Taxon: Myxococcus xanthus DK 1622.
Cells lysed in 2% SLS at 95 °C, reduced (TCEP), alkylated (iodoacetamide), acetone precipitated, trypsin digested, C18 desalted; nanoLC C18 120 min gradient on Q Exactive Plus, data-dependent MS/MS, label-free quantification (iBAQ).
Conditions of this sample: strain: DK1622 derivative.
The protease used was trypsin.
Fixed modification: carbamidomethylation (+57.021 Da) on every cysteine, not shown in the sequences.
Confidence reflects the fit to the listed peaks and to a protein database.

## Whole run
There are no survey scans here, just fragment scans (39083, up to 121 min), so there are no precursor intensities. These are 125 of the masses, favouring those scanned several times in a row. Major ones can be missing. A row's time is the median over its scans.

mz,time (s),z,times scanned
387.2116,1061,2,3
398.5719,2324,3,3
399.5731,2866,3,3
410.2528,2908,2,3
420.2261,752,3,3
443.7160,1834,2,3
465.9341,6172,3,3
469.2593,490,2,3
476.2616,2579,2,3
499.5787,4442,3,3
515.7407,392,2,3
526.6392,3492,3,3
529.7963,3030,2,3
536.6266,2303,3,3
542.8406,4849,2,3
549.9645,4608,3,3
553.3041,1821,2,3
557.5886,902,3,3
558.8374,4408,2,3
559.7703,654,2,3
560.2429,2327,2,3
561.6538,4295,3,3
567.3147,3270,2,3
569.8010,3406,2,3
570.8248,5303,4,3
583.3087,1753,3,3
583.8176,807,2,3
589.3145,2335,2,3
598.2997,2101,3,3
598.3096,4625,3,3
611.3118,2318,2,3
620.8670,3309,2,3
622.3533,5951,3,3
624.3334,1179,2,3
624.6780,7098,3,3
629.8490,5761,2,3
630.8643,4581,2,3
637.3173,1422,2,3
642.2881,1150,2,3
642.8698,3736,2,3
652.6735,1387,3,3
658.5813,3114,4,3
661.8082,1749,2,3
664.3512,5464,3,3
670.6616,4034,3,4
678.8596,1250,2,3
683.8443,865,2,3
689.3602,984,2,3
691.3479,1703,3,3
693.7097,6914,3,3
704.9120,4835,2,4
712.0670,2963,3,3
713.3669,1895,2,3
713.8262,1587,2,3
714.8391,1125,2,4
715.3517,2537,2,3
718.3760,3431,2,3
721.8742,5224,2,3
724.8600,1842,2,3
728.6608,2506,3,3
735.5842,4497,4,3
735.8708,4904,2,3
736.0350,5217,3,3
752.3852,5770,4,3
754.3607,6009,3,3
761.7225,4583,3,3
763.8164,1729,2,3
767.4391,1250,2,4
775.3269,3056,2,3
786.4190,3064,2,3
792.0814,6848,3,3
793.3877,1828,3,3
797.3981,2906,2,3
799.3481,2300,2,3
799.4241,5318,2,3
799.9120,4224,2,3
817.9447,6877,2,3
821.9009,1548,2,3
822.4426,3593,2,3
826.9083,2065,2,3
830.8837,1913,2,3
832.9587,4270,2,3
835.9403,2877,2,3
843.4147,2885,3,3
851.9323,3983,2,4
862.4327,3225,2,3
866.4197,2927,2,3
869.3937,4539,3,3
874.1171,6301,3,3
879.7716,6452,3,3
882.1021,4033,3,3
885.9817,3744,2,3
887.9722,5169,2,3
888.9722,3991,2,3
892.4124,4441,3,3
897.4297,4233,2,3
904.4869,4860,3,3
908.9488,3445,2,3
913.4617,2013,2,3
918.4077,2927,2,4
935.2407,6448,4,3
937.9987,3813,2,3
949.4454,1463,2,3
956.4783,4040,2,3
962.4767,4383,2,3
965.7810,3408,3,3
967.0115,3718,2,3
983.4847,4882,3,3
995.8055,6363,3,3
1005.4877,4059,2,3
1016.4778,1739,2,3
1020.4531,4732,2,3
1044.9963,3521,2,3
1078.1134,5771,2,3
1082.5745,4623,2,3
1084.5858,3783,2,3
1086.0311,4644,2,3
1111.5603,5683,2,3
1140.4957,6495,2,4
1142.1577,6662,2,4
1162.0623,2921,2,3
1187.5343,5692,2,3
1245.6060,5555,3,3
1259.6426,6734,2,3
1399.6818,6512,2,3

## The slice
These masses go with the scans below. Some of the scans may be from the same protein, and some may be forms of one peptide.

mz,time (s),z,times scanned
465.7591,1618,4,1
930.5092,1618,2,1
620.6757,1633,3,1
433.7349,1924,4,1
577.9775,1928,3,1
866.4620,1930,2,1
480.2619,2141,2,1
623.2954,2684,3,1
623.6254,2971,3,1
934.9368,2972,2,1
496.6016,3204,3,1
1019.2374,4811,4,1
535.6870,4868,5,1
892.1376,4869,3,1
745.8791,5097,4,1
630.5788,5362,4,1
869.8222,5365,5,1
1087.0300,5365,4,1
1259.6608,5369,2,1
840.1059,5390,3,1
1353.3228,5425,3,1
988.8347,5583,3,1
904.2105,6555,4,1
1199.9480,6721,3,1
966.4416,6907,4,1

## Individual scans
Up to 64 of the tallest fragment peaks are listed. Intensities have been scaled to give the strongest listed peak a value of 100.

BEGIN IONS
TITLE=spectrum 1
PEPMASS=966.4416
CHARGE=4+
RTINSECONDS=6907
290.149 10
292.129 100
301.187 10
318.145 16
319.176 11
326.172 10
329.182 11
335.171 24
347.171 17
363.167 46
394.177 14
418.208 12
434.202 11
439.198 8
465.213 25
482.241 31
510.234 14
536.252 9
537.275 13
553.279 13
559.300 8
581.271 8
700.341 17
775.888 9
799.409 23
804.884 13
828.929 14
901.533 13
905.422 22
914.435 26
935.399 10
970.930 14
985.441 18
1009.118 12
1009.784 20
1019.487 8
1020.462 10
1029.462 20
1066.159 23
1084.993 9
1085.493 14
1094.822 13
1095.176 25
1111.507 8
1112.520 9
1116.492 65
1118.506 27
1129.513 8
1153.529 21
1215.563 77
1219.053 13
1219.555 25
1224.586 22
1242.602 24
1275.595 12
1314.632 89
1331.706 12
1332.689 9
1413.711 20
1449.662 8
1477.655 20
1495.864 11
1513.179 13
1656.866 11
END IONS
Likeliest peptide: YGAAFASGLAGTDMLMHMLDSGDHVVVSDDVYGGTFR (very high)
Assigned peaks: 290.149 [int. AAF] | 292.129 [b3] | 329.182 [int. ASGL] | 335.171 [a4] | 347.171 [int. GAAF] | 363.167 [b4] | 482.241 [a5] | 510.234 [b5] | 537.275 [y5] | 553.279 [a6] | 581.271 [b6] | 700.341 [y6] | 775.888 [y14(2+)] | 799.409 [y7] | 905.422 [y17(2+)] | 914.435 [y8] | 985.441 [y27(3+)] | 1009.118 [y28(3+)] | 1019.487 [y19(2+)] | 1029.462 [y9] | 1084.993 [y20(2+)] | 1085.493 [y20(2+)+i] | 1094.822 [y31(3+)] | 1116.492 [y10] | 1118.506 [y32(3+)] | 1153.529 [y21(2+)] | 1215.563 [y11] | 1219.053 [y22(2+)] | 1219.555 [y22(2+)+i] | 1275.595 [y23(2+)] | 1314.632 [y12] | 1413.711 [y13] | 1477.655 [y27(2+)] | 1513.179 [y28(2+)]

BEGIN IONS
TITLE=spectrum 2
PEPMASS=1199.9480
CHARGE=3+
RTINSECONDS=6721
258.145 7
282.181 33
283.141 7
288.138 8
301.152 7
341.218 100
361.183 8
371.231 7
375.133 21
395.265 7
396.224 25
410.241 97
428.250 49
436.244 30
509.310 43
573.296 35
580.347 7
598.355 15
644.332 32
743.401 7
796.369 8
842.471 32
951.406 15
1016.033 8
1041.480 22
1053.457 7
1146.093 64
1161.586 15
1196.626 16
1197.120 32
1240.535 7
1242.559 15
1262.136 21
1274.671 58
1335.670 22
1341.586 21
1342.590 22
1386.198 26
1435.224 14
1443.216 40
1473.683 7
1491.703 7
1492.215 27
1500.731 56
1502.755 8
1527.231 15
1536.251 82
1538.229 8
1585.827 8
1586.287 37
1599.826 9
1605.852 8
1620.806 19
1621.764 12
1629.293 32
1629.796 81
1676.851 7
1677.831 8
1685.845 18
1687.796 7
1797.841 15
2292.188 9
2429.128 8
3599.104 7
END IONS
Likeliest peptide: NILSVADNTFMTPYFQRPLDLGFDVVAHSTTK (high)
Assigned peaks: 258.145 [int. SVA] | 341.218 [b3] | 371.231 [int. LSVA] | 410.241 [b4-H2O] | 428.250 [b4] | 436.244 [y4] | 509.310 [b5-H2O] | 573.296 [y5] | 580.347 [b6-H2O] | 598.355 [b6] | 644.332 [y6] | 743.401 [y7] | 842.471 [y8] | 1016.033 [y18(2+)] | 1146.093 [y20(2+)] | 1161.586 [y11] | 1196.626 [y21(2+)] | 1197.120 [y21(2+)+i] | 1262.136 [y22(2+)] | 1274.671 [y12] | 1335.670 [y23(2+)] | 1386.198 [y24(2+)] | 1443.216 [y25(2+)] | 1491.703 [y26-H2O(2+)] | 1492.215 [y26-NH3(2+)] | 1500.731 [y26(2+)] | 1527.231 [y27-H2O(2+)] | 1536.251 [y27(2+)] | 1599.826 [y15] | 1620.806 [y29-NH3(2+)] | 1629.293 [y29(2+)] | 1629.796 [y29(2+)+i] | 1676.851 [y30-H2O(2+)] | 1685.845 [y30(2+)]

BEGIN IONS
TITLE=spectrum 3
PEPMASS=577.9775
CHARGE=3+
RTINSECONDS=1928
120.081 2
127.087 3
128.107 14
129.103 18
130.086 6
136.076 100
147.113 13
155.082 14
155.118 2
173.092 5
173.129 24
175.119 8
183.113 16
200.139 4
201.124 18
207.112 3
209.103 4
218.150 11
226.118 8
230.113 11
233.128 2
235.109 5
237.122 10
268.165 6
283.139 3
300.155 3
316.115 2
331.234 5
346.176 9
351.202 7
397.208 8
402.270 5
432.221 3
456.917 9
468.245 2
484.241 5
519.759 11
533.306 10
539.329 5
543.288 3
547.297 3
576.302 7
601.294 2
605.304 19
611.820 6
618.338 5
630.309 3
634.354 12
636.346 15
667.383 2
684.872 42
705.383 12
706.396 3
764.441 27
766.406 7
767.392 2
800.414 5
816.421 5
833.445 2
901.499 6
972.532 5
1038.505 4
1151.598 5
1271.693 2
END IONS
Likeliest peptide: VTYPGLEAHPQHALAK (very high)
Assigned peaks: 127.087 [int. PG-CO] | 129.103 [y1-H2O] | 130.086 [y1-NH3] | 136.076 [imm(Y)] | 147.113 [y1] | 155.082 [int. PG] | 173.129 [a2] | 183.113 [b2-H2O] | 200.139 [y2-H2O] | 201.124 [b2] | 209.103 [int. AH] | 218.150 [y2] | 226.118 [int. PQ] | 268.165 [int. PGL] | 300.155 [int. GLE] | 331.234 [y3] | 346.176 [b3-H2O] | 397.208 [int. PGLE] | 402.270 [y4] | 456.917 [y13(3+)] | 468.245 [int. PGLEA] | 539.329 [y5] | 547.297 [int. PQHAL] | 605.304 [int. PGLEAH] | 618.338 [int. PQHALA] | 636.346 [y12(2+)] | 667.383 [y6] | 684.872 [y13(2+)] | 764.441 [y7] | 766.406 [y14(2+)] | 901.499 [y8] | 972.532 [y9] | 1271.693 [y12]

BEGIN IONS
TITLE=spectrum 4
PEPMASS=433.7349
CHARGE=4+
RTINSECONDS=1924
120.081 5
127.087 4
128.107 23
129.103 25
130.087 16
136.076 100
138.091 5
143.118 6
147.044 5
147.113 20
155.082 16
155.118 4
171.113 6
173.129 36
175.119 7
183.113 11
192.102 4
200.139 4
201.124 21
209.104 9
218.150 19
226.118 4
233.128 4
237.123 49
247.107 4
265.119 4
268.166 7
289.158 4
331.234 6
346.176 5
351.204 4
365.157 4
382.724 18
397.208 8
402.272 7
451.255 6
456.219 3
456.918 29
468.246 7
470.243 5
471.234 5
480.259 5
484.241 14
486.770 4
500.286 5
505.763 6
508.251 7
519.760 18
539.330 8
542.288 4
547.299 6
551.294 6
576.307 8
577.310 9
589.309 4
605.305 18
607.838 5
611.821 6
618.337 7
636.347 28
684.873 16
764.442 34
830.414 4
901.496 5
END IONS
Same neutral mass as scan 3, at another charge and at about the same time. The peaks in common include that scan's y3, y4, y5, y7, y8, y12(2+), y13(2+) and y13(3+).
Likeliest peptide: VTYPGLEAHPQHALAK (very high)
Assigned peaks: 127.087 [int. PG-CO] | 129.103 [y1-H2O] | 130.087 [y1-NH3] | 136.076 [imm(Y)] | 143.118 [int. GL-CO] | 147.113 [y1] | 155.082 [int. PG] | 171.113 [int. GL] | 173.129 [a2] | 183.113 [b2-H2O] | 200.139 [y2-H2O] | 201.124 [b2] | 209.104 [int. AH] | 218.150 [y2] | 226.118 [int. PQ] | 237.123 [int. TY-CO] | 247.107 [int. TY-H2O] | 265.119 [int. TY] | 268.166 [int. PGL] | 331.234 [y3] | 346.176 [b3-H2O] | 382.724 [y7(2+)] | 397.208 [int. PGLE] | 402.272 [y4] | 451.255 [y8(2+)] | 456.918 [y13(3+)] | 468.246 [int. PGLEA] | 486.770 [y9(2+)] | 539.330 [y5] | 542.288 [y10-H2O(2+)] | 547.299 [int. PQHAL] | 551.294 [y10(2+)] | 605.305 [int. PGLEAH] | 607.838 [y11(2+)] | 618.337 [int. PQHALA] | 636.347 [y12(2+)] | 684.873 [y13(2+)] | 764.442 [y7] | 901.496 [y8]

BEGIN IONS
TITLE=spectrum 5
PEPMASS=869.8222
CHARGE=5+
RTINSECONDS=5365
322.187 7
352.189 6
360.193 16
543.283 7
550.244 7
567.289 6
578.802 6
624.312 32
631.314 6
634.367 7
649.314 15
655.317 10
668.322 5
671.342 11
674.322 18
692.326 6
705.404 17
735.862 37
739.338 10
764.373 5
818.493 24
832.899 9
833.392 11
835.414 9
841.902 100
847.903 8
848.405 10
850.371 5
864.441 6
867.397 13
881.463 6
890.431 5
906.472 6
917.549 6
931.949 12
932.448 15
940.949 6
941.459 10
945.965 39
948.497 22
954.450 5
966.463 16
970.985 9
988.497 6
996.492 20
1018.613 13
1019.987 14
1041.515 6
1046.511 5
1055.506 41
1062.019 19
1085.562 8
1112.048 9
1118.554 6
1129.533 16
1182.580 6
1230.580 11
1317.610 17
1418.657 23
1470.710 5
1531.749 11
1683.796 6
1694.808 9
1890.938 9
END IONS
Likeliest peptide: MRFDTLAIHAGQEPDPTTGAIMTPVYLTSTYVQDGPGEHK (very high)
Assigned peaks: 322.187 [int. AIH] | 360.193 [int. PVY] | 543.283 [b9(2+)] | 550.244 [b4] | 567.289 [y5] | 578.802 [b10(2+)] | 624.312 [y6] | 671.342 [b12(2+)] | 735.862 [b13(2+)] | 739.338 [y7] | 764.373 [b6] | 832.899 [b15-H2O(2+)] | 833.392 [b15-NH3(2+)] | 835.414 [b7] | 841.902 [b15(2+)] | 847.903 [y15(2+)] | 848.405 [y15(2+)+i] | 850.371 [y8-NH3] | 867.397 [y8] | 890.431 [b16(2+)] | 931.949 [b17-H2O(2+)] | 932.448 [b17-NH3(2+)] | 940.949 [b17(2+)] | 941.459 [b17(2+)+i] | 945.965 [y17(2+)] | 948.497 [b8] | 966.463 [y9] | 996.492 [y18(2+)] | 1019.987 [b19(2+)] | 1046.511 [b20-H2O(2+)] | 1055.506 [b20(2+)] | 1062.019 [y19(2+)] | 1085.562 [b9] | 1112.048 [b21(2+)] | 1118.554 [y20(2+)] | 1129.533 [y10] | 1182.580 [y22(2+)] | 1230.580 [y11] | 1317.610 [y12] | 1418.657 [y13] | 1470.710 [b13] | 1531.749 [y14] | 1694.808 [y15] | 1890.938 [y17]

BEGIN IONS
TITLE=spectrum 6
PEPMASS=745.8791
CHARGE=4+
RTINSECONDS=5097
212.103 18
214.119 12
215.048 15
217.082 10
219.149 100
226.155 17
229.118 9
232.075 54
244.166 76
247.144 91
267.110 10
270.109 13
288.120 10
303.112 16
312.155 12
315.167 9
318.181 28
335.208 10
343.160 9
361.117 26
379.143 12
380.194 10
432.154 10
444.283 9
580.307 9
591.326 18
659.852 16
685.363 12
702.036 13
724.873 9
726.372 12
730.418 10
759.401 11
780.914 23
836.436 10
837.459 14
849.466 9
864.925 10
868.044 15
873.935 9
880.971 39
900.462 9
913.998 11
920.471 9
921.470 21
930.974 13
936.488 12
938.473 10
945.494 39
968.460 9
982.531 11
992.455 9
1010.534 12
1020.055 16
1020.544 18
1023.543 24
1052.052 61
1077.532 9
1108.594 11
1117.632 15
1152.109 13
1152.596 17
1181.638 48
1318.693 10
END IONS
Likeliest peptide: VFACAESLGGVESLIEHPAIM[Oxidation]THASIPK (very high)
Assigned peaks: 214.119 [int. GGV] | 217.082 [int. ES] | 219.149 [a2] | 226.155 [y2-H2O] | 229.118 [int. VE] | 232.075 [int. AC] | 244.166 [y2] | 247.144 [b2] | 267.110 [int. EH] | 270.109 [int. AES-H2O] | 288.120 [int. AES] | 303.112 [int. ACA] | 315.167 [int. SLGG] | 318.181 [b3] | 343.160 [int. GGVE] | 361.117 [int. CAE] | 379.143 [int. FAC] | 380.194 [int. IEH] | 432.154 [int. ACAE] | 444.283 [y4] | 591.326 [y11(2+)] | 659.852 [y12(2+)] | 780.914 [y14(2+)] | 837.459 [y15(2+)] | 880.971 [y16(2+)] | 900.462 [y8] | 936.488 [y17-H2O(2+)] | 945.494 [y17(2+)] | 992.455 [b10] | 1020.055 [y20-CH4SO(2+)] | 1023.543 [y19(2+)] | 1052.052 [y20(2+)] | 1108.594 [y21(2+)] | 1117.632 [y11-CH4SO] | 1152.109 [y22(2+)] | 1181.638 [y11] | 1318.693 [y12]

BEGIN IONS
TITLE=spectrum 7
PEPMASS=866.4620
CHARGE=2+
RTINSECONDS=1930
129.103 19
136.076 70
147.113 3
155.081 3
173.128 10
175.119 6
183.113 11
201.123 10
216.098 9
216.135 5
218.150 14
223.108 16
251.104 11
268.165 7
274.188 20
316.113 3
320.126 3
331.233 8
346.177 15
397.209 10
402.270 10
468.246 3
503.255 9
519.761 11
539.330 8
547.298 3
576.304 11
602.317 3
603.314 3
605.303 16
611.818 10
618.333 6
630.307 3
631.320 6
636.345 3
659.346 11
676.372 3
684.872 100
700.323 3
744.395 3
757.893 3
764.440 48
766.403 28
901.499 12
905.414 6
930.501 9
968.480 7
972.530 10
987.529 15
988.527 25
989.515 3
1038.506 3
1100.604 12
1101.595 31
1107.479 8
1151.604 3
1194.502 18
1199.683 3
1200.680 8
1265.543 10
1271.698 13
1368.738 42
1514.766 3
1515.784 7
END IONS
The same neutral mass as scan 4, at another charge and at about the same time. Recurring here: scan 4's y2, y3, y4, y5, y7, y8, y12(2+) and y13(2+).
Likeliest peptide: VTYPGLEAHPQHALAK (very high)
Assigned peaks: 129.103 [y1-H2O] | 136.076 [imm(Y)] | 147.113 [y1] | 155.081 [int. PG] | 173.128 [a2] | 183.113 [b2-H2O] | 201.123 [b2] | 218.150 [y2] | 268.165 [int. PGL] | 331.233 [y3] | 346.177 [b3-H2O] | 397.209 [int. PGLE] | 402.270 [y4] | 468.246 [int. PGLEA] | 539.330 [y5] | 547.298 [int. PQHAL] | 605.303 [int. PGLEAH] | 618.333 [int. PQHALA] | 636.345 [y12(2+)] | 684.872 [y13(2+)] | 757.893 [b14(2+)] | 764.440 [y7] | 766.403 [y14(2+)] | 901.499 [y8] | 968.480 [b9] | 972.530 [y9] | 1368.738 [y13] | 1514.766 [b14]
Likely interfering peptide: SYSQASSDMDGVGGDVR (2+), giving 175.119 [y1] | 251.104 [b2] | 274.188 [y2] | 503.255 [y5] | 659.346 [y7] | 905.414 [y9] | 1107.479 [y11] | 1194.502 [y12] | 1265.543 [y13]

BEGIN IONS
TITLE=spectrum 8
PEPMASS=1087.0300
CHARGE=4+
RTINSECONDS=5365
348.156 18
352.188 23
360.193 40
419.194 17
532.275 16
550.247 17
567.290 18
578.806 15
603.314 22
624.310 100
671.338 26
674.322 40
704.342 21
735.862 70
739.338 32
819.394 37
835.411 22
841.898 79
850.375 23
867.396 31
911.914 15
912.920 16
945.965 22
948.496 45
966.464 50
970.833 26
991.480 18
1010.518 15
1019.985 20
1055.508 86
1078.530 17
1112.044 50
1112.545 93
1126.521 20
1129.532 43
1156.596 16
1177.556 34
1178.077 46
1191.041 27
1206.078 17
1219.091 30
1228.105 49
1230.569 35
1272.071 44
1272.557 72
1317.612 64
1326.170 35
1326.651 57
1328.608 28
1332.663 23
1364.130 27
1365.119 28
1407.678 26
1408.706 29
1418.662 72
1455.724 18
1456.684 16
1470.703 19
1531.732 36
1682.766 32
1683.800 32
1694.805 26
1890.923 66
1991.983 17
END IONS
The same neutral mass as scan 5, at another charge and at about the same time. The peaks in common include that scan's y10, y11, y12, y13, y14, y15, y17 and y17(2+).
Likeliest peptide: MRFDTLAIHAGQEPDPTTGAIMTPVYLTSTYVQDGPGEHK (very high)
Assigned peaks: 360.193 [int. PVY] | 550.247 [b4] | 567.290 [y5] | 578.806 [b10(2+)] | 624.310 [y6] | 671.338 [b12(2+)] | 735.862 [b13(2+)] | 739.338 [y7] | 835.411 [b7] | 841.898 [b15(2+)] | 850.375 [y8-NH3] | 867.396 [y8] | 945.965 [y17(2+)] | 948.496 [b8] | 966.464 [y9] | 991.480 [b18(2+)] | 1019.985 [b19(2+)] | 1055.508 [b20(2+)] | 1112.044 [b21(2+)] | 1112.545 [b21(2+)+i] | 1129.532 [y10] | 1156.596 [b10] | 1177.556 [b22(2+)] | 1219.091 [b23-H2O(2+)] | 1228.105 [b23(2+)] | 1230.569 [y11] | 1317.612 [y12] | 1326.170 [b25(2+)] | 1407.678 [b26(2+)] | 1418.662 [y13] | 1455.724 [b27-NH3(2+)] | 1470.703 [b13] | 1531.732 [y14] | 1682.766 [b15] | 1694.805 [y15] | 1890.923 [y17] | 1991.983 [y18]

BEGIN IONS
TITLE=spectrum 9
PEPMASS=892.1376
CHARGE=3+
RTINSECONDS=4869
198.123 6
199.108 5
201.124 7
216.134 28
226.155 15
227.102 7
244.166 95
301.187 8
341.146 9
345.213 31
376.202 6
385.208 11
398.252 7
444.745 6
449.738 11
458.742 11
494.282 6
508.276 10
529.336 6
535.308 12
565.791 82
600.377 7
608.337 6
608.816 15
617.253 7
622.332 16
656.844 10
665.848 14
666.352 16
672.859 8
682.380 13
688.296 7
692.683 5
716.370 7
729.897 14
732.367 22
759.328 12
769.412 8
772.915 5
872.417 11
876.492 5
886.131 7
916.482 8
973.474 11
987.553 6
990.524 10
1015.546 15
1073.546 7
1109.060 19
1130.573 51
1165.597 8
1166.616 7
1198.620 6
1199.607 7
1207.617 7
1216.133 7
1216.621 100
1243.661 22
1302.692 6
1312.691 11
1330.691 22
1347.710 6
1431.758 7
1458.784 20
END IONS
Likeliest peptide: RAGLHFSFVDLSKPENFEAAITPK (very high)
Assigned peaks: 198.123 [int. SK-H2O] | 199.108 [int. TP] | 201.124 [int. LS] | 216.134 [int. SK] | 226.155 [y2-H2O] | 227.102 [int. PE] | 244.166 [y2] | 341.146 [int. PEN] | 345.213 [y3] | 376.202 [b7-H2O(2+)] | 385.208 [b7(2+)] | 398.252 [b4] | 449.738 [b8-H2O(2+)] | 458.742 [b8(2+)] | 508.276 [b9(2+)] | 529.336 [y5] | 535.308 [b5] | 565.791 [b10(2+)] | 600.377 [y6] | 608.816 [y11(2+)] | 617.253 [int. PENFE] | 622.332 [b11(2+)] | 656.844 [b12-H2O(2+)] | 665.848 [b12(2+)] | 666.352 [b12(2+)+i] | 672.859 [y12(2+)] | 682.380 [b6] | 688.296 [int. PENFEA] | 716.370 [y13(2+)] | 729.897 [b13(2+)] | 769.412 [b7] | 772.915 [y14(2+)] | 876.492 [y8] | 886.131 [prec-H2O(3+)] | 916.482 [b8] | 987.553 [a9] | 990.524 [y9] | 1015.546 [b9] | 1073.546 [b19(2+)] | 1109.060 [b20(2+)] | 1130.573 [b10] | 1165.597 [b21(2+)] | 1198.620 [y11-H2O] | 1199.607 [y11-NH3] | 1207.617 [b22-NH3(2+)] | 1216.133 [b22(2+)] | 1216.621 [y11] | 1243.661 [b11] | 1302.692 [a12] | 1312.691 [b12-H2O] | 1330.691 [b12] | 1431.758 [y13] | 1458.784 [b13]

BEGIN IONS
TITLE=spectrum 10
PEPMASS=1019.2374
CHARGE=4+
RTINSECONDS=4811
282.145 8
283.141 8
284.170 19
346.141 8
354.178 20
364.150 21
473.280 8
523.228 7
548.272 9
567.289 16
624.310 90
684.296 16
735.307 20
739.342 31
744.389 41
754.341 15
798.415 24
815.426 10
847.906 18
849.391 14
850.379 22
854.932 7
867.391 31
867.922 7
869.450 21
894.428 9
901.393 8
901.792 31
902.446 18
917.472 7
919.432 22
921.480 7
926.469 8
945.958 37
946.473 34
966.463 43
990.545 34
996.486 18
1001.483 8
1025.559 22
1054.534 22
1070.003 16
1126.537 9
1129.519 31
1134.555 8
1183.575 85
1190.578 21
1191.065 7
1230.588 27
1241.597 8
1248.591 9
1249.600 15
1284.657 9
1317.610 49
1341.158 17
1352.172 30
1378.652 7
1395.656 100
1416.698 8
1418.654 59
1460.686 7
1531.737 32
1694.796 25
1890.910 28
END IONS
Relative to scan 5, this peptide measures about 271.15 Da lighter. The peaks in common include that scan's y10, y11, y12, y13, y14, y17, y17(2+) and y18(2+).
Likeliest peptide: FDTLAIHAGQEPDPTTGAIM[Oxidation]TPVYLTSTYVQDGPGEHK (very high)
Assigned peaks: 284.170 [y2] | 346.141 [b3-H2O] | 364.150 [b3] | 548.272 [b5] | 567.289 [y5] | 624.310 [y6] | 739.342 [y7] | 798.415 [b7] | 847.906 [b16(2+)] | 849.391 [y8-H2O] | 850.379 [y8-NH3] | 867.391 [y8] | 869.450 [b8] | 926.469 [b9] | 945.958 [y17(2+)] | 966.463 [y9] | 996.486 [y18(2+)] | 1054.534 [b10] | 1070.003 [y19(2+)] | 1126.537 [y20(2+)] | 1129.519 [y10] | 1183.575 [b11] | 1190.578 [b23(2+)] | 1230.588 [y11] | 1317.610 [y12] | 1395.656 [b13] | 1418.654 [y13] | 1531.737 [y14] | 1694.796 [b16] | 1890.910 [y17]

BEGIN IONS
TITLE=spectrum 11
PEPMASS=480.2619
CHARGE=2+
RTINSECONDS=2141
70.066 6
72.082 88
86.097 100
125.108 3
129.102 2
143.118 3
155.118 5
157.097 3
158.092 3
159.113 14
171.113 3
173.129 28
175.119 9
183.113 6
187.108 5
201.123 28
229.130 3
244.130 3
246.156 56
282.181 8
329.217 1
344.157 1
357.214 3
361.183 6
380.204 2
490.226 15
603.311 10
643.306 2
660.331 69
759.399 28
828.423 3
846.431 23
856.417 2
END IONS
Likeliest peptide: LSVGIEDAR (very high)
Assigned peaks: 72.082 [imm(V)] | 86.097 [imm(L/I)] | 129.102 [int. VG-CO] | 143.118 [int. GI-CO] | 157.097 [int. VG] | 158.092 [y1-NH3] | 159.113 [int. SV-CO] | 171.113 [int. GI] | 173.129 [a2] | 175.119 [y1] | 183.113 [b2-H2O] | 187.108 [int. SV] | 201.123 [b2] | 229.130 [y2-NH3] | 244.130 [int. SVG] | 246.156 [y2] | 282.181 [b3-H2O] | 329.217 [a4] | 344.157 [y3-NH3] | 357.214 [b4] | 361.183 [y3] | 380.204 [y7(2+)] | 490.226 [y4] | 603.311 [y5] | 643.306 [y6-NH3] | 660.331 [y6] | 759.399 [y7] | 828.423 [y8-H2O] | 846.431 [y8]

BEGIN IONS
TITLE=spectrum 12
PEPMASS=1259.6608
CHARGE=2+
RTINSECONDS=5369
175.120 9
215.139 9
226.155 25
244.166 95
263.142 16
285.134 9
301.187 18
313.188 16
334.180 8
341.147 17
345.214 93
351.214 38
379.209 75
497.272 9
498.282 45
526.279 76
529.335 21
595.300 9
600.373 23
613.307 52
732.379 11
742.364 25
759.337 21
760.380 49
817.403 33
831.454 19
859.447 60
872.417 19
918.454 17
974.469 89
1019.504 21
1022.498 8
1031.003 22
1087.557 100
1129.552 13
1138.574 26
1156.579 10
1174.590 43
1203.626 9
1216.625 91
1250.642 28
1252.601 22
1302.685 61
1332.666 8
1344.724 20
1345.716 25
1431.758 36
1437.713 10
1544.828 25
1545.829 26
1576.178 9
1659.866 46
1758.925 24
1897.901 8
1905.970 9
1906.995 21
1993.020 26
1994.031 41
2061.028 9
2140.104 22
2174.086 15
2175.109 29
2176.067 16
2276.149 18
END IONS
Relative to scan 9, this peptide measures about 156.08 Da lighter. Recurring here: scan 9's y2, y3, y5, y6, y11 and y13. Shifted by that mass: scan 9's b8 to 760.380 (b7 here), b9 to 859.447 (b8 here), b10 to 974.469 (b9 here), b11 to 1087.557 (b10 here), b12 to 1174.590 (b11 here).
Likeliest peptide: AGLHFSFVDLSKPENFEAAITPK (high)
Assigned peaks: 215.139 [int. IT] | 226.155 [y2-H2O] | 244.166 [y2] | 285.134 [int. HF] | 313.188 [int. SKP] | 341.147 [int. PEN] | 345.214 [y3] | 351.214 [a4] | 379.209 [b4] | 498.282 [a5] | 526.279 [b5] | 529.335 [y5] | 595.300 [b6-H2O] | 600.373 [y6] | 613.307 [b6] | 732.379 [a7] | 742.364 [b7-H2O] | 760.380 [b7] | 831.454 [a8] | 859.447 [b8] | 974.469 [b9] | 1022.498 [b19-NH3(2+)] | 1031.003 [b19(2+)] | 1087.557 [b10] | 1129.552 [b21-NH3(2+)] | 1156.579 [b11-H2O] | 1174.590 [b11] | 1216.625 [y11] | 1250.642 [prec-H2O(2+)] | 1302.685 [b12] | 1344.724 [y12] | 1345.716 [y12+i] | 1431.758 [y13] | 1544.828 [y14] | 1545.829 [y14+i] | 1659.866 [y15] | 1758.925 [y16] | 1905.970 [y17] | 1993.020 [y18] | 1994.031 [y18+i] | 2061.028 [b19] | 2140.104 [y19] | 2174.086 [b20]

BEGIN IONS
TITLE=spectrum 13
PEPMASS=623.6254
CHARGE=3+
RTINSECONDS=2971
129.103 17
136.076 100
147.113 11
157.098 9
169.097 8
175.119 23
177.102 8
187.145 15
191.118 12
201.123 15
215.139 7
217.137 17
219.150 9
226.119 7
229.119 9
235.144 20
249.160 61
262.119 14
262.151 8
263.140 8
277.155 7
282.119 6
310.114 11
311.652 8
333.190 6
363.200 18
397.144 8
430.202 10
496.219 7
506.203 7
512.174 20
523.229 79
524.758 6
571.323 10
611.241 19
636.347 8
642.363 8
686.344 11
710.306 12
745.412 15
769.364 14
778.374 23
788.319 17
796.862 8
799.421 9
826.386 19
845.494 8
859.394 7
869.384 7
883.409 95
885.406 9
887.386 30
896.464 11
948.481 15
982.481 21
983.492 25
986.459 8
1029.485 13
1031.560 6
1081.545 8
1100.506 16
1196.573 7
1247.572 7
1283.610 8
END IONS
Likeliest peptide: YIN[Deamidated]GHSDVVGGFVCTSR (high)
Assigned peaks: 129.103 [int. VG-CO] | 136.076 [imm(Y)] | 157.098 [int. VG] | 175.119 [y1] | 201.123 [int. IN[Deamidated]-CO] | 229.119 [int. IN[Deamidated]] | 249.160 [a2] | 262.119 [y4(2+)] | 262.151 [y2] | 277.155 [b2] | 282.119 [int. GHS] | 310.114 [int. N[Deamidated]GH] | 311.652 [y5(2+)] | 363.200 [y3] | 397.144 [int. N[Deamidated]GHS] | 506.203 [y4-NH3] | 523.229 [y4] | 769.364 [y6] | 788.319 [b7] | 796.862 [y15(2+)] | 826.386 [y7] | 859.394 [a8] | 869.384 [b8-H2O] | 883.409 [y8] | 887.386 [b8] | 982.481 [y9] | 983.492 [y9+i] | 986.459 [b9] | 1081.545 [y10] | 1100.506 [b11] | 1196.573 [y11] | 1247.572 [b12] | 1283.610 [y12]

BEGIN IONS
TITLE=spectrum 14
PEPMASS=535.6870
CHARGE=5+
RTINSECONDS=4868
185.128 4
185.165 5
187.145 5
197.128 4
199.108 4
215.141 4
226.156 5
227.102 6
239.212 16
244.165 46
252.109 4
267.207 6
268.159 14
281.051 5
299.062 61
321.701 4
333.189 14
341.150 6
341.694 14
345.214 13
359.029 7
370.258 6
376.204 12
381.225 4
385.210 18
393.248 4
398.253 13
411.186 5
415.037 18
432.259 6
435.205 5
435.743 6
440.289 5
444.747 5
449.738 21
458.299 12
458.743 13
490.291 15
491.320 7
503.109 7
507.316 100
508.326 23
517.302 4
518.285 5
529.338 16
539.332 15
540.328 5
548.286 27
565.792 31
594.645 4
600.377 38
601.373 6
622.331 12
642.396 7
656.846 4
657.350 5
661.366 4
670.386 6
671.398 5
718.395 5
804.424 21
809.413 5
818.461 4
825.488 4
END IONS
The same neutral mass as scan 9, in a different charge state and at about the same time. Recurring here: scan 9's b7(2+), b8(2+), b10(2+), b11(2+), y2, y3, y5 and y6.
Likeliest peptide: RAGLHFSFVDLSKPENFEAAITPK (very high)
Assigned peaks: 226.156 [y2-H2O] | 244.165 [y2] | 268.159 [b5(2+)] | 341.150 [int. PEN] | 341.694 [b6(2+)] | 345.214 [y3] | 370.258 [a4] | 376.204 [b7-H2O(2+)] | 381.225 [b4-NH3] | 385.210 [b7(2+)] | 398.253 [b4] | 440.289 [y4-H2O] | 449.738 [b8-H2O(2+)] | 458.299 [y4] | 458.743 [b8(2+)] | 517.302 [b5-H2O] | 518.285 [b5-NH3] | 529.338 [y5] | 565.792 [b10(2+)] | 600.377 [y6] | 622.331 [b11(2+)] | 656.846 [b12-H2O(2+)] | 657.350 [b12-H2O(2+)+i]

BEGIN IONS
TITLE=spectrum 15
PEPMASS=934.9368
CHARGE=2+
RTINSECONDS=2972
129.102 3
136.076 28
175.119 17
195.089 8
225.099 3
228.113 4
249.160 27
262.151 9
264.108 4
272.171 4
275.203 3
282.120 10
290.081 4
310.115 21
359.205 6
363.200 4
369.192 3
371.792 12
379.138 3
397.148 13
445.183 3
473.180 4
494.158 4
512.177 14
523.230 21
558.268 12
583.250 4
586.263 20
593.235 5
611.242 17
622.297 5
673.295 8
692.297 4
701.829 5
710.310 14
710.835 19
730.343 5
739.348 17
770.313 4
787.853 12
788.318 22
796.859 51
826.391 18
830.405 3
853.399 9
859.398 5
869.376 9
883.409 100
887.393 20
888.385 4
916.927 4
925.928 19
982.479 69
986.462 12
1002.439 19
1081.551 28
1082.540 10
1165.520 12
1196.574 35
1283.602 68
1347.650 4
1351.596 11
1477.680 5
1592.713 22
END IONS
Same neutral mass as scan 13, in a different charge state and at about the same time. The peaks in common include that scan's y4, y7, y8, y9, y10, y11, y12 and y15(2+).
Likeliest peptide: YIN[Deamidated]GHSDVVGGFVCTSR (very high)
Assigned peaks: 136.076 [imm(Y)] | 175.119 [y1] | 195.089 [int. GH] | 225.099 [int. HS] | 249.160 [a2] | 262.151 [y2] | 264.108 [int. GHS-H2O] | 282.120 [int. GHS] | 310.115 [int. N[Deamidated]GH] | 363.200 [y3] | 397.148 [int. N[Deamidated]GHS] | 523.230 [y4] | 558.268 [a5] | 586.263 [b5] | 622.297 [y5] | 673.295 [b6] | 701.829 [y13-H2O(2+)] | 710.835 [y13(2+)] | 730.343 [y14-H2O(2+)] | 739.348 [y14(2+)] | 770.313 [b7-H2O] | 787.853 [y15-H2O(2+)] | 788.318 [b7] | 796.859 [y15(2+)] | 826.391 [y7] | 853.399 [y16(2+)] | 859.398 [a8] | 869.376 [b8-H2O] | 883.409 [y8] | 887.393 [b8] | 925.928 [prec-H2O(2+)] | 982.479 [y9] | 986.462 [b9] | 1081.551 [y10] | 1196.574 [y11] | 1283.602 [y12] | 1477.680 [y14] | 1592.713 [y15]

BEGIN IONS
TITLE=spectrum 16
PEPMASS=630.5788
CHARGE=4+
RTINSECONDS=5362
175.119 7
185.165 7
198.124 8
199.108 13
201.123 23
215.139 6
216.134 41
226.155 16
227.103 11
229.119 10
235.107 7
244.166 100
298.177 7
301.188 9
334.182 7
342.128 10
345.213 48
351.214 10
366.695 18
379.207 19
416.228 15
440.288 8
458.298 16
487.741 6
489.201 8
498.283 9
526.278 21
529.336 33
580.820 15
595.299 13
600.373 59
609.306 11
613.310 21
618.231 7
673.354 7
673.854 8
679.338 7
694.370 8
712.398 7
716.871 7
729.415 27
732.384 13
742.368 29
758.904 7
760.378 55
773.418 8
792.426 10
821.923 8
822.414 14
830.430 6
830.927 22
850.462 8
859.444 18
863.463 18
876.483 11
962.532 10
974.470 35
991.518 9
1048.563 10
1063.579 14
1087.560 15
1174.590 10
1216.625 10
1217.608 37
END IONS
Against scan 12, the neutral mass is about 0.98 Da heavier. Recurring here: scan 12's b8, b9, b10, b11, y2, y3, y5 and y6. Shifted by that mass: that scan's y11 to 1217.608.
Likeliest peptide: AGLHFSFVDLSKPEN[Deamidated]FEAAITPK (very high)
Assigned peaks: 198.124 [int. SK-H2O] | 199.108 [int. TP] | 201.123 [int. LS] | 215.139 [int. IT] | 216.134 [int. SK] | 226.155 [y2-H2O] | 227.103 [int. PE] | 229.119 [int. DL] | 235.107 [int. FS] | 244.166 [y2] | 342.128 [int. PEN[Deamidated]] | 345.213 [y3] | 351.214 [a4] | 379.207 [b4] | 440.288 [y4-H2O] | 458.298 [y4] | 487.741 [b9(2+)] | 489.201 [int. PEN[Deamidated]F] | 498.283 [a5] | 526.278 [b5] | 529.336 [y5] | 595.299 [b6-H2O] | 600.373 [y6] | 609.306 [y11(2+)] | 613.310 [b6] | 673.354 [y12(2+)] | 673.854 [y12(2+)+i] | 716.871 [y13(2+)] | 729.415 [y7] | 732.384 [a7] | 742.368 [b7-H2O] | 760.378 [b7] | 773.418 [y14(2+)] | 821.923 [y15-H2O(2+)] | 822.414 [b15(2+)] | 830.927 [y15(2+)] | 859.444 [b8] | 876.483 [y8] | 974.470 [b9] | 991.518 [y9] | 1087.560 [b10] | 1174.590 [b11] | 1217.608 [y11]

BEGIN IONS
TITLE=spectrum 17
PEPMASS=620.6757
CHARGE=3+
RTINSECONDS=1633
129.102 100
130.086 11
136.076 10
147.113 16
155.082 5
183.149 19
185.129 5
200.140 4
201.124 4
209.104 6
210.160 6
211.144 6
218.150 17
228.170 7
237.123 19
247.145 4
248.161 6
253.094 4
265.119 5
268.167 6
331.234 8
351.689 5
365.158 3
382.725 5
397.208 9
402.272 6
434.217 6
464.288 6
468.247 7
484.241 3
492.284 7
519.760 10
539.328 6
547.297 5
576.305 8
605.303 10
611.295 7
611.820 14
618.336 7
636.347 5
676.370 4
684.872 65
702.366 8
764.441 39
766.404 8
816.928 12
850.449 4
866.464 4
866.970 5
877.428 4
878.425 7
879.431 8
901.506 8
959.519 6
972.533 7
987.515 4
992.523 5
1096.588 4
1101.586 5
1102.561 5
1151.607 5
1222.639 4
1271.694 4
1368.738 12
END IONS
Against scan 3, the neutral mass is about 128.09 Da heavier. Shared peaks include that scan's y5, y7, y8, y9, y12, y12(2+), y13(2+) and y14(2+).
Likeliest peptide: KVTYPGLEAHPQHALAK (very high)
Assigned peaks: 129.102 [y1-H2O] | 130.086 [y1-NH3] | 136.076 [imm(Y)] | 147.113 [y1] | 155.082 [int. PG] | 185.129 [int. AL] | 200.140 [y2-H2O] | 201.124 [y2-NH3] | 209.104 [int. AH] | 210.160 [b2-H2O] | 211.144 [b2-NH3] | 218.150 [y2] | 228.170 [b2] | 237.123 [int. TY-CO] | 265.119 [int. TY] | 268.167 [int. PGL] | 331.234 [y3] | 382.725 [y7(2+)] | 397.208 [int. PGLE] | 402.272 [y4] | 434.217 [int. AHPQ] | 464.288 [a4] | 468.247 [int. PGLEA] | 492.284 [b4] | 539.328 [y5] | 547.297 [int. PQHAL] | 605.303 [int. PGLEAH] | 618.336 [int. PQHALA] | 636.347 [y12(2+)] | 684.872 [y13(2+)] | 764.441 [y7] | 766.404 [y14(2+)] | 816.928 [y15(2+)] | 866.464 [y16(2+)] | 866.970 [y16(2+)+i] | 901.506 [y8] | 959.519 [b9] | 972.533 [y9] | 1096.588 [b10] | 1101.586 [y10] | 1271.694 [y12] | 1368.738 [y13]

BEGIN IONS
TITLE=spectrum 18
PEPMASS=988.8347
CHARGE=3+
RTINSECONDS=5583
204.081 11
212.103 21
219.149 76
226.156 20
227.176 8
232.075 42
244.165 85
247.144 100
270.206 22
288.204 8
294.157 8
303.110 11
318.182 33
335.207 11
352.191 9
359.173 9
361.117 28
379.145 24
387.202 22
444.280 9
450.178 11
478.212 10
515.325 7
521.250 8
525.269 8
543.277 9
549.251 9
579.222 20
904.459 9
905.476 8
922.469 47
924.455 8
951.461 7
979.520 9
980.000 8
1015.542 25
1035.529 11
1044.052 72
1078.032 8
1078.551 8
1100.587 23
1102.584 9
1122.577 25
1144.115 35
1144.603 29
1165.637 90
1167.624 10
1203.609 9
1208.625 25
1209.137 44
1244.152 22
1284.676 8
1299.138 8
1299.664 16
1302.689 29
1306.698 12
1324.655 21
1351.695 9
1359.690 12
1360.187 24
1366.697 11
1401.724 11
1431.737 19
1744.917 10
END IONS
Relative to scan 6, the neutral mass is about 16.01 Da lighter. The peaks in common include scan 6's b2, b3, y2 and y4. Moved by the same mass, divided by the ion's charge: scan 6's y11 to 1165.637, y12 to 1302.689, y19(2+) to 1015.542, y20(2+) to 1044.052, y21(2+) to 1100.587.
Likeliest peptide: VFACAESLGGVESLIEHPAIMTHASIPK (very high)
Assigned peaks: 204.081 [int. AC-CO] | 219.149 [a2] | 226.156 [y2-H2O] | 227.176 [int. LI] | 232.075 [int. AC] | 244.165 [y2] | 247.144 [b2] | 303.110 [int. ACA] | 318.182 [b3] | 361.117 [int. CAE] | 379.145 [int. FAC] | 444.280 [y4] | 450.178 [int. FACA] | 478.212 [b4] | 515.325 [y5] | 521.250 [a5] | 549.251 [b5] | 1015.542 [y19(2+)] | 1035.529 [y20-NH3(2+)] | 1044.052 [y20(2+)] | 1100.587 [y21(2+)] | 1144.115 [y22(2+)] | 1165.637 [y11] | 1208.625 [y23(2+)] | 1209.137 [y23(2+)+i] | 1244.152 [y24(2+)] | 1284.676 [y12-H2O] | 1302.689 [y12] | 1359.690 [y26(2+)] | 1360.187 [y26(2+)+i] | 1431.737 [y13] | 1744.917 [y16]

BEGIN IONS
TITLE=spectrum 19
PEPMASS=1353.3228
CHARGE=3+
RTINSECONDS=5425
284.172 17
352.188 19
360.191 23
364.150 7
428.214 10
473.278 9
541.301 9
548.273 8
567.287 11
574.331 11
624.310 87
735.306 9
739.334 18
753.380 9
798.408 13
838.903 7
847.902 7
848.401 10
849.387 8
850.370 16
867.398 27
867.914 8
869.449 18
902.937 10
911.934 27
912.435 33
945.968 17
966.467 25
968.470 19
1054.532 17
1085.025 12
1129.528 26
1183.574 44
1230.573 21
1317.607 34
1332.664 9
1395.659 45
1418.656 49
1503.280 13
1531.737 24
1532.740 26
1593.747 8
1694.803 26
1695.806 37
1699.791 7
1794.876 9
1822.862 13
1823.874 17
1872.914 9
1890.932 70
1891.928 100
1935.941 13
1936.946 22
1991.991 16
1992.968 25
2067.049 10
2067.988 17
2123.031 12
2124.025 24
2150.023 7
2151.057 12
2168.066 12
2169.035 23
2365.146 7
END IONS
Compared with scan 10, this peptide measures about 15.97 Da lighter. The peaks in common include that scan's y9, y10, y11, y12, y13, y14, y17 and y17(2+).
Likeliest peptide: FDTLAIHAGQEPDPTTGAIMTPVYLTSTYVQDGPGEHK (very high)
Assigned peaks: 284.172 [y2] | 360.191 [int. PVY] | 364.150 [b3] | 428.214 [int. PTTGA] | 473.278 [int. PVYL] | 541.301 [int. PTTGAI] | 548.273 [b5] | 567.287 [y5] | 624.310 [y6] | 739.334 [y7] | 798.408 [b7] | 838.903 [b16-H2O(2+)] | 847.902 [b16(2+)] | 848.401 [b16(2+)+i] | 849.387 [y8-H2O] | 850.370 [y8-NH3] | 867.398 [y8] | 867.914 [b17-NH3(2+)] | 869.449 [b8] | 902.937 [b18-H2O(2+)] | 911.934 [b18(2+)] | 912.435 [b18(2+)+i] | 945.968 [y17(2+)] | 966.467 [y9] | 968.470 [b19(2+)] | 1054.532 [b10] | 1129.528 [y10] | 1183.574 [b11] | 1230.573 [y11] | 1317.607 [y12] | 1395.659 [b13] | 1418.656 [y13] | 1531.737 [y14] | 1532.740 [y14+i] | 1593.747 [b15] | 1694.803 [b16] | 1695.806 [b16+i] | 1794.876 [b34(2+)] | 1822.862 [b18] | 1823.874 [b18+i] | 1872.914 [y17-H2O] | 1890.932 [y17] | 1891.928 [y17+i] | 1935.941 [b19] | 1936.946 [b19+i] | 1991.991 [y18] | 2123.031 [y19] | 2124.025 [y19+i] | 2150.023 [b21-H2O] | 2168.066 [b21]

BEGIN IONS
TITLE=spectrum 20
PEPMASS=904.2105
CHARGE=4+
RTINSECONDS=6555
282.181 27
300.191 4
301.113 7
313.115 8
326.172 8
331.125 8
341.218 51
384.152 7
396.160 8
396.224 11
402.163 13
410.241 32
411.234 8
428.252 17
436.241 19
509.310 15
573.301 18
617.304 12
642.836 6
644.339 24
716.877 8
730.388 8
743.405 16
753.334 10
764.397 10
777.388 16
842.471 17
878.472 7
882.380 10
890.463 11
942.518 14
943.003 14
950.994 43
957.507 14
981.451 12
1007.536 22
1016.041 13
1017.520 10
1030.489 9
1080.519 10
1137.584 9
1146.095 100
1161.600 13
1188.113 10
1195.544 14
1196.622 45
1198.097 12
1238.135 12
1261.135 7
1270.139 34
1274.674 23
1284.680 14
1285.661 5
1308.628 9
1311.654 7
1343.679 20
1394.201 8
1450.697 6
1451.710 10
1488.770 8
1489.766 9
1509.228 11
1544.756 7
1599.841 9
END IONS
Compared with scan 2, this peptide measures about 15.99 Da heavier. The peaks in common include that scan's y7, y8, y11, y12, y15, y18(2+), y20(2+) and y21(2+). Shifted by that mass, divided by the ion's charge: that scan's y22(2+) to 1270.139, y23(2+) to 1343.679, y24(2+) to 1394.201.
Likeliest peptide: NILSVADNTFM[Oxidation]TPYFQRPLDLGFDVVAHSTTK (very high)
Assigned peaks: 282.181 [int. LSV-H2O] | 300.191 [int. LSV] | 301.113 [int. ADN] | 313.115 [int. DNT-H2O] | 326.172 [int. PLD] | 331.125 [int. DNT] | 341.218 [b3] | 396.160 [int. TFM[Oxidation]] | 402.163 [int. ADNT] | 410.241 [b4-H2O] | 428.252 [b4] | 436.241 [y4] | 509.310 [b5-H2O] | 573.301 [y5] | 644.339 [y6] | 743.405 [y7] | 764.397 [y20(3+)] | 842.471 [y8] | 878.472 [y16(2+)] | 942.518 [y17(2+)] | 957.507 [y9] | 1007.536 [y18-NH3(2+)] | 1016.041 [y18(2+)] | 1137.584 [y20-NH3(2+)] | 1146.095 [y20(2+)] | 1161.600 [y11] | 1188.113 [y21-NH3(2+)] | 1196.622 [y21(2+)] | 1238.135 [y22-CH4SO(2+)] | 1261.135 [y22-H2O(2+)] | 1270.139 [y22(2+)] | 1274.674 [y12] | 1343.679 [y23(2+)] | 1394.201 [y24(2+)] | 1599.841 [y15]

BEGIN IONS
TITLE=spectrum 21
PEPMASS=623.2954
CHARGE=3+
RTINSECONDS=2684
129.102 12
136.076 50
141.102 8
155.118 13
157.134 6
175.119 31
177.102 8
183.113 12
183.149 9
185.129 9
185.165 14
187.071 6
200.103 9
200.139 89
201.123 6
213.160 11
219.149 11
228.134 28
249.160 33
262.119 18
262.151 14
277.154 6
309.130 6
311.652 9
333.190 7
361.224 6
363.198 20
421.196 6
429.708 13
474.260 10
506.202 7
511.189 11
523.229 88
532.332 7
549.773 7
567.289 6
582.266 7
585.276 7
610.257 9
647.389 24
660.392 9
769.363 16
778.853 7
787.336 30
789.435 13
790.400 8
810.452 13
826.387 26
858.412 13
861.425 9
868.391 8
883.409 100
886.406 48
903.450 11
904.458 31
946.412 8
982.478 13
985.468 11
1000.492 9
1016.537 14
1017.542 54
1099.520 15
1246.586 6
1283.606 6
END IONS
Relative to scan 13, the neutral mass is about 0.99 Da lighter. Shared peaks include that scan's y4, y4(2+), y5(2+), y6, y7, y8, y9 and y12. Shifted by that mass: that scan's b7 to 787.336, b8 to 886.406, b9 to 985.468, b11 to 1099.520, b12 to 1246.586.
Likeliest peptide: YINGHSDVVGGFVCTSR (very high)
Assigned peaks: 136.076 [imm(Y)] | 175.119 [y1] | 200.139 [int. IN-CO] | 228.134 [int. IN] | 249.160 [a2] | 262.119 [y4(2+)] | 262.151 [y2] | 277.154 [b2] | 309.130 [int. NGH] | 311.652 [y5(2+)] | 363.198 [y3] | 506.202 [y4-NH3] | 523.229 [y4] | 585.276 [b5] | 769.363 [y6] | 787.336 [b7] | 826.387 [y7] | 858.412 [a8] | 868.391 [b8-H2O] | 883.409 [y8] | 886.406 [b8] | 982.478 [y9] | 985.468 [b9] | 1099.520 [b11] | 1246.586 [b12] | 1283.606 [y12]

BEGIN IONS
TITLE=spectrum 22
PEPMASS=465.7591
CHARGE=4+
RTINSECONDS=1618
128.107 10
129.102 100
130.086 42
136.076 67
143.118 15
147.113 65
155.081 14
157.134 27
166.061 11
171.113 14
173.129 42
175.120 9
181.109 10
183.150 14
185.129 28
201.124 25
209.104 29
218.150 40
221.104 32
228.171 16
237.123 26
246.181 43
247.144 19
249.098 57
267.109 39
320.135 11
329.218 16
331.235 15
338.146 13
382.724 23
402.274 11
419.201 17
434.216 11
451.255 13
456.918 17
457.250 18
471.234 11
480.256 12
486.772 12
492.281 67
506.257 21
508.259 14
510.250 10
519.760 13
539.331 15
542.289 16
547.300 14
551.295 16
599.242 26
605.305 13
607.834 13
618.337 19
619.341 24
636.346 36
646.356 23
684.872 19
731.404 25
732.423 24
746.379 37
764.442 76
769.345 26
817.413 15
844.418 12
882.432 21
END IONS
Same neutral mass as scan 17, in a different charge state and at about the same time. Shared peaks include scan 17's y2, y3, y4, y5, y7, y7(2+), y12(2+) and y13(2+).
Likeliest peptide: KVTYPGLEAHPQHALAK (very high)
Assigned peaks: 129.102 [y1-H2O] | 130.086 [y1-NH3] | 136.076 [imm(Y)] | 143.118 [int. GL-CO] | 147.113 [y1] | 155.081 [int. PG] | 157.134 [int. AL-CO] | 171.113 [int. GL] | 181.109 [int. AH-CO] | 185.129 [int. AL] | 201.124 [y2-NH3] | 209.104 [int. AH] | 218.150 [y2] | 228.171 [b2] | 320.135 [int. EAH-H2O] | 329.218 [b3] | 331.235 [y3] | 338.146 [int. EAH] | 382.724 [y7(2+)] | 402.274 [y4] | 434.216 [int. AHPQ] | 451.255 [y8(2+)] | 456.918 [y13(3+)] | 457.250 [y13(3+)+i] | 486.772 [y9(2+)] | 492.281 [b4] | 539.331 [y5] | 542.289 [y10-H2O(2+)] | 547.300 [int. PQHAL] | 551.295 [y10(2+)] | 605.305 [int. PGLEAH] | 607.834 [y11(2+)] | 618.337 [int. PQHALA] | 636.346 [y12(2+)] | 646.356 [b6] | 684.872 [y13(2+)] | 764.442 [y7]

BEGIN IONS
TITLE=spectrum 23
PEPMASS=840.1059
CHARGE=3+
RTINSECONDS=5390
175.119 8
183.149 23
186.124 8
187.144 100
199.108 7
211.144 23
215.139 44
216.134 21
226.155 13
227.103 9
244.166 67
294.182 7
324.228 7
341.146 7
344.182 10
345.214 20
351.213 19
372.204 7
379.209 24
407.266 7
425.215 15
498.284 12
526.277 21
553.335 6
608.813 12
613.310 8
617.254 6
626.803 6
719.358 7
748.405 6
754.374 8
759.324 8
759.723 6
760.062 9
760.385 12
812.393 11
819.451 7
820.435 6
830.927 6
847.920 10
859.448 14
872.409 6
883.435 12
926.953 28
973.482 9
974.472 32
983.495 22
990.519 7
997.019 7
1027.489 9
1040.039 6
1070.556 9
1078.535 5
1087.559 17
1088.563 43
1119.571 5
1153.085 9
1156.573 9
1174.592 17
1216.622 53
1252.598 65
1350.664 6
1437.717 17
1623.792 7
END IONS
Same neutral mass as scan 12, at another charge and at about the same time. Shared peaks include scan 12's b7, b8, b9, b10, b11, y2, y3 and y11.
Likeliest peptide: AGLHFSFVDLSKPENFEAAITPK (very high)
Assigned peaks: 226.155 [y2-H2O] | 244.166 [y2] | 341.146 [int. PEN] | 345.214 [y3] | 351.213 [a4] | 379.209 [b4] | 498.284 [a5] | 526.277 [b5] | 608.813 [y11(2+)] | 613.310 [b6] | 617.254 [int. PENFE] | 759.723 [y20(3+)] | 760.062 [y20(3+)+i] | 760.385 [b7] | 859.448 [b8] | 974.472 [b9] | 990.519 [y9] | 997.019 [y18(2+)] | 1070.556 [y19(2+)] | 1087.559 [b10] | 1119.571 [y10] | 1156.573 [b11-H2O] | 1174.592 [b11] | 1216.622 [y11]
Likely interfering peptide: TIEPIISAAWGKPQSWTLDSYR (3+), giving 175.119 [y1] | 215.139 [b2] | 344.182 [b3] | 425.215 [y3] | 754.374 [y6] | 1027.489 [y8] | 1252.598 [y10] | 1437.717 [y12] | 1623.792 [y13]

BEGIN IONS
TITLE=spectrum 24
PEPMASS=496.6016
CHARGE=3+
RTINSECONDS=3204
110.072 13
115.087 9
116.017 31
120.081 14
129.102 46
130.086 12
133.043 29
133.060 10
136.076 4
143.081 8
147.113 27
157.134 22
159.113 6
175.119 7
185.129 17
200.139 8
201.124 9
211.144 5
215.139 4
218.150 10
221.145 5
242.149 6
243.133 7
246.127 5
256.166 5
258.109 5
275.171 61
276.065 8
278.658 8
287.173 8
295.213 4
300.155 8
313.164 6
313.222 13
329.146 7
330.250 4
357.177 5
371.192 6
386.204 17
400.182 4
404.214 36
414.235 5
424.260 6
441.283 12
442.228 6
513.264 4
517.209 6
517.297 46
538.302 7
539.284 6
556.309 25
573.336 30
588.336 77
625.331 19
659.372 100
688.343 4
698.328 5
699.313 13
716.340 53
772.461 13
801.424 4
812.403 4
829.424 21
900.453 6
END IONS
Likeliest peptide: KALQDCLAALEGAK (very high)
Assigned peaks: 115.087 [int. AA-CO] | 129.102 [y1-H2O] | 130.086 [y1-NH3] | 133.043 [imm(C(cam))] | 143.081 [int. AA] | 147.113 [y1] | 157.134 [int. AL-CO] | 185.129 [int. AL] | 200.139 [b2] | 201.124 [y2-NH3] | 215.139 [int. LE-CO] | 218.150 [y2] | 221.145 [b4(2+)] | 242.149 [int. LQ] | 243.133 [int. LE] | 256.166 [int. LAA] | 258.109 [int. EGA] | 275.171 [y3] | 276.065 [int. DC] | 278.658 [b5(2+)] | 295.213 [b3-H2O] | 300.155 [int. LEG] | 313.222 [b3] | 357.177 [int. LQD] | 371.192 [int. ALEG] | 386.204 [y4-H2O] | 404.214 [y4] | 424.260 [b4-NH3] | 441.283 [b4] | 517.209 [int. LQDC] | 517.297 [y5] | 538.302 [b5-H2O] | 539.284 [b5-NH3] | 556.309 [b5] | 588.336 [y6] | 659.372 [y7] | 688.343 [a6] | 698.328 [b6-H2O] | 699.313 [b6-NH3] | 716.340 [b6] | 772.461 [y8] | 801.424 [a7] | 812.403 [b7-NH3] | 829.424 [b7] | 900.453 [b8]

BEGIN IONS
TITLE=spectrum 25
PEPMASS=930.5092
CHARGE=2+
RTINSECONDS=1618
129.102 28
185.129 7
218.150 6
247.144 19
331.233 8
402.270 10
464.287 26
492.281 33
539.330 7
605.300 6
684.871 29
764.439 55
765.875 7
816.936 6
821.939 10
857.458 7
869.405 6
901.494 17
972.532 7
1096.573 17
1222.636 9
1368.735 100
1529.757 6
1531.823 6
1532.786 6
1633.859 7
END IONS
Same neutral mass as scan 17, in a different charge state and at about the same time. Recurring here: scan 17's y4, y5, y7, y8, y9, y13, y13(2+) and y15(2+).
Likeliest peptide: KVTYPGLEAHPQHALAK (very high)
Assigned peaks: 129.102 [y1-H2O] | 185.129 [int. AL] | 218.150 [y2] | 331.233 [y3] | 402.270 [y4] | 464.287 [a4] | 492.281 [b4] | 539.330 [y5] | 605.300 [int. PGLEAH] | 684.871 [y13(2+)] | 764.439 [y7] | 816.936 [y15(2+)] | 821.939 [b15(2+)] | 857.458 [b16(2+)] | 901.494 [y8] | 972.532 [y9] | 1096.573 [b10] | 1368.735 [y13]

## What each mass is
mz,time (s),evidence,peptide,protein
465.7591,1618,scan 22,KVTYPGLEAHPQHALAK,Cys/Met metabolism PLP-dependent enzyme (Q1DAQ9)
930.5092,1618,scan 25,KVTYPGLEAHPQHALAK,Cys/Met metabolism PLP-dependent enzyme (Q1DAQ9)
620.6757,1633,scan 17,KVTYPGLEAHPQHALAK,Cys/Met metabolism PLP-dependent enzyme (Q1DAQ9)
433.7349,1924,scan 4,VTYPGLEAHPQHALAK,Cys/Met metabolism PLP-dependent enzyme (Q1DAQ9)
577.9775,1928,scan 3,VTYPGLEAHPQHALAK,Cys/Met metabolism PLP-dependent enzyme (Q1DAQ9)
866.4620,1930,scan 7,VTYPGLEAHPQHALAK,Cys/Met metabolism PLP-dependent enzyme (Q1DAQ9)
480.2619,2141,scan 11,LSVGIEDAR,Cys/Met metabolism PLP-dependent enzyme (Q1DAQ9)
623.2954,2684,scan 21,YINGHSDVVGGFVCTSR,Cys/Met metabolism PLP-dependent enzyme (Q1DAQ9)
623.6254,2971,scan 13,YIN[Deamidated]GHSDVVGGFVCTSR,Cys/Met metabolism PLP-dependent enzyme (Q1DAQ9)
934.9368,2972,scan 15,YIN[Deamidated]GHSDVVGGFVCTSR,Cys/Met metabolism PLP-dependent enzyme (Q1DAQ9)
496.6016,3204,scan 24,KALQDCLAALEGAK,Cys/Met metabolism PLP-dependent enzyme (Q1DAQ9)
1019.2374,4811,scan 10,FDTLAIHAGQEPDPTTGAIM[Oxidation]TPVYLTSTYVQDGPGEHK,Cys/Met metabolism PLP-dependent enzyme (Q1DAQ9)
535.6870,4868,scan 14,RAGLHFSFVDLSKPENFEAAITPK,Cys/Met metabolism PLP-dependent enzyme (Q1DAQ9)
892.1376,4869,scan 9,RAGLHFSFVDLSKPENFEAAITPK,Cys/Met metabolism PLP-dependent enzyme (Q1DAQ9)
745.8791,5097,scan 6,VFACAESLGGVESLIEHPAIM[Oxidation]THASIPK,Cys/Met metabolism PLP-dependent enzyme (Q1DAQ9)
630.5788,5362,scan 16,AGLHFSFVDLSKPEN[Deamidated]FEAAITPK,Cys/Met metabolism PLP-dependent enzyme (Q1DAQ9)
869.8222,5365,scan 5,MRFDTLAIHAGQEPDPTTGAIMTPVYLTSTYVQDGPGEHK,Cys/Met metabolism PLP-dependent enzyme (Q1DAQ9)
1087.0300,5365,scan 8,MRFDTLAIHAGQEPDPTTGAIMTPVYLTSTYVQDGPGEHK,Cys/Met metabolism PLP-dependent enzyme (Q1DAQ9)
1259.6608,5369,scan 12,AGLHFSFVDLSKPENFEAAITPK,Cys/Met metabolism PLP-dependent enzyme (Q1DAQ9)
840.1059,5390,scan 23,AGLHFSFVDLSKPENFEAAITPK,Cys/Met metabolism PLP-dependent enzyme (Q1DAQ9)
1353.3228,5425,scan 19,FDTLAIHAGQEPDPTTGAIMTPVYLTSTYVQDGPGEHK,Cys/Met metabolism PLP-dependent enzyme (Q1DAQ9)
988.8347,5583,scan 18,VFACAESLGGVESLIEHPAIMTHASIPK,Cys/Met metabolism PLP-dependent enzyme (Q1DAQ9)
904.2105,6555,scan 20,NILSVADNTFM[Oxidation]TPYFQRPLDLGFDVVAHSTTK,Cys/Met metabolism PLP-dependent enzyme (Q1DAQ9)
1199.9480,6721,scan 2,NILSVADNTFMTPYFQRPLDLGFDVVAHSTTK,Cys/Met metabolism PLP-dependent enzyme (Q1DAQ9)
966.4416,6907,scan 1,YGAAFASGLAGTDMLMHMLDSGDHVVVSDDVYGGTFR,Cys/Met metabolism PLP-dependent enzyme (Q1DAQ9)

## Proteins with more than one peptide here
- Scans 1, 2, 3, 4, 5, 6, 7, 8, 9, 10, 11, 12, 13, 14, 15, 16, 17, 18, 19, 20, 21, 22, 23, 24 and 25: 12 peptides of Cys/Met metabolism PLP-dependent enzyme (MXAN_2035, Q1DAQ9). These scans cover residues 1-40, 53-103, 111-134, 164-212, 271-287, 317-344 and 359-367 of its 381 residues.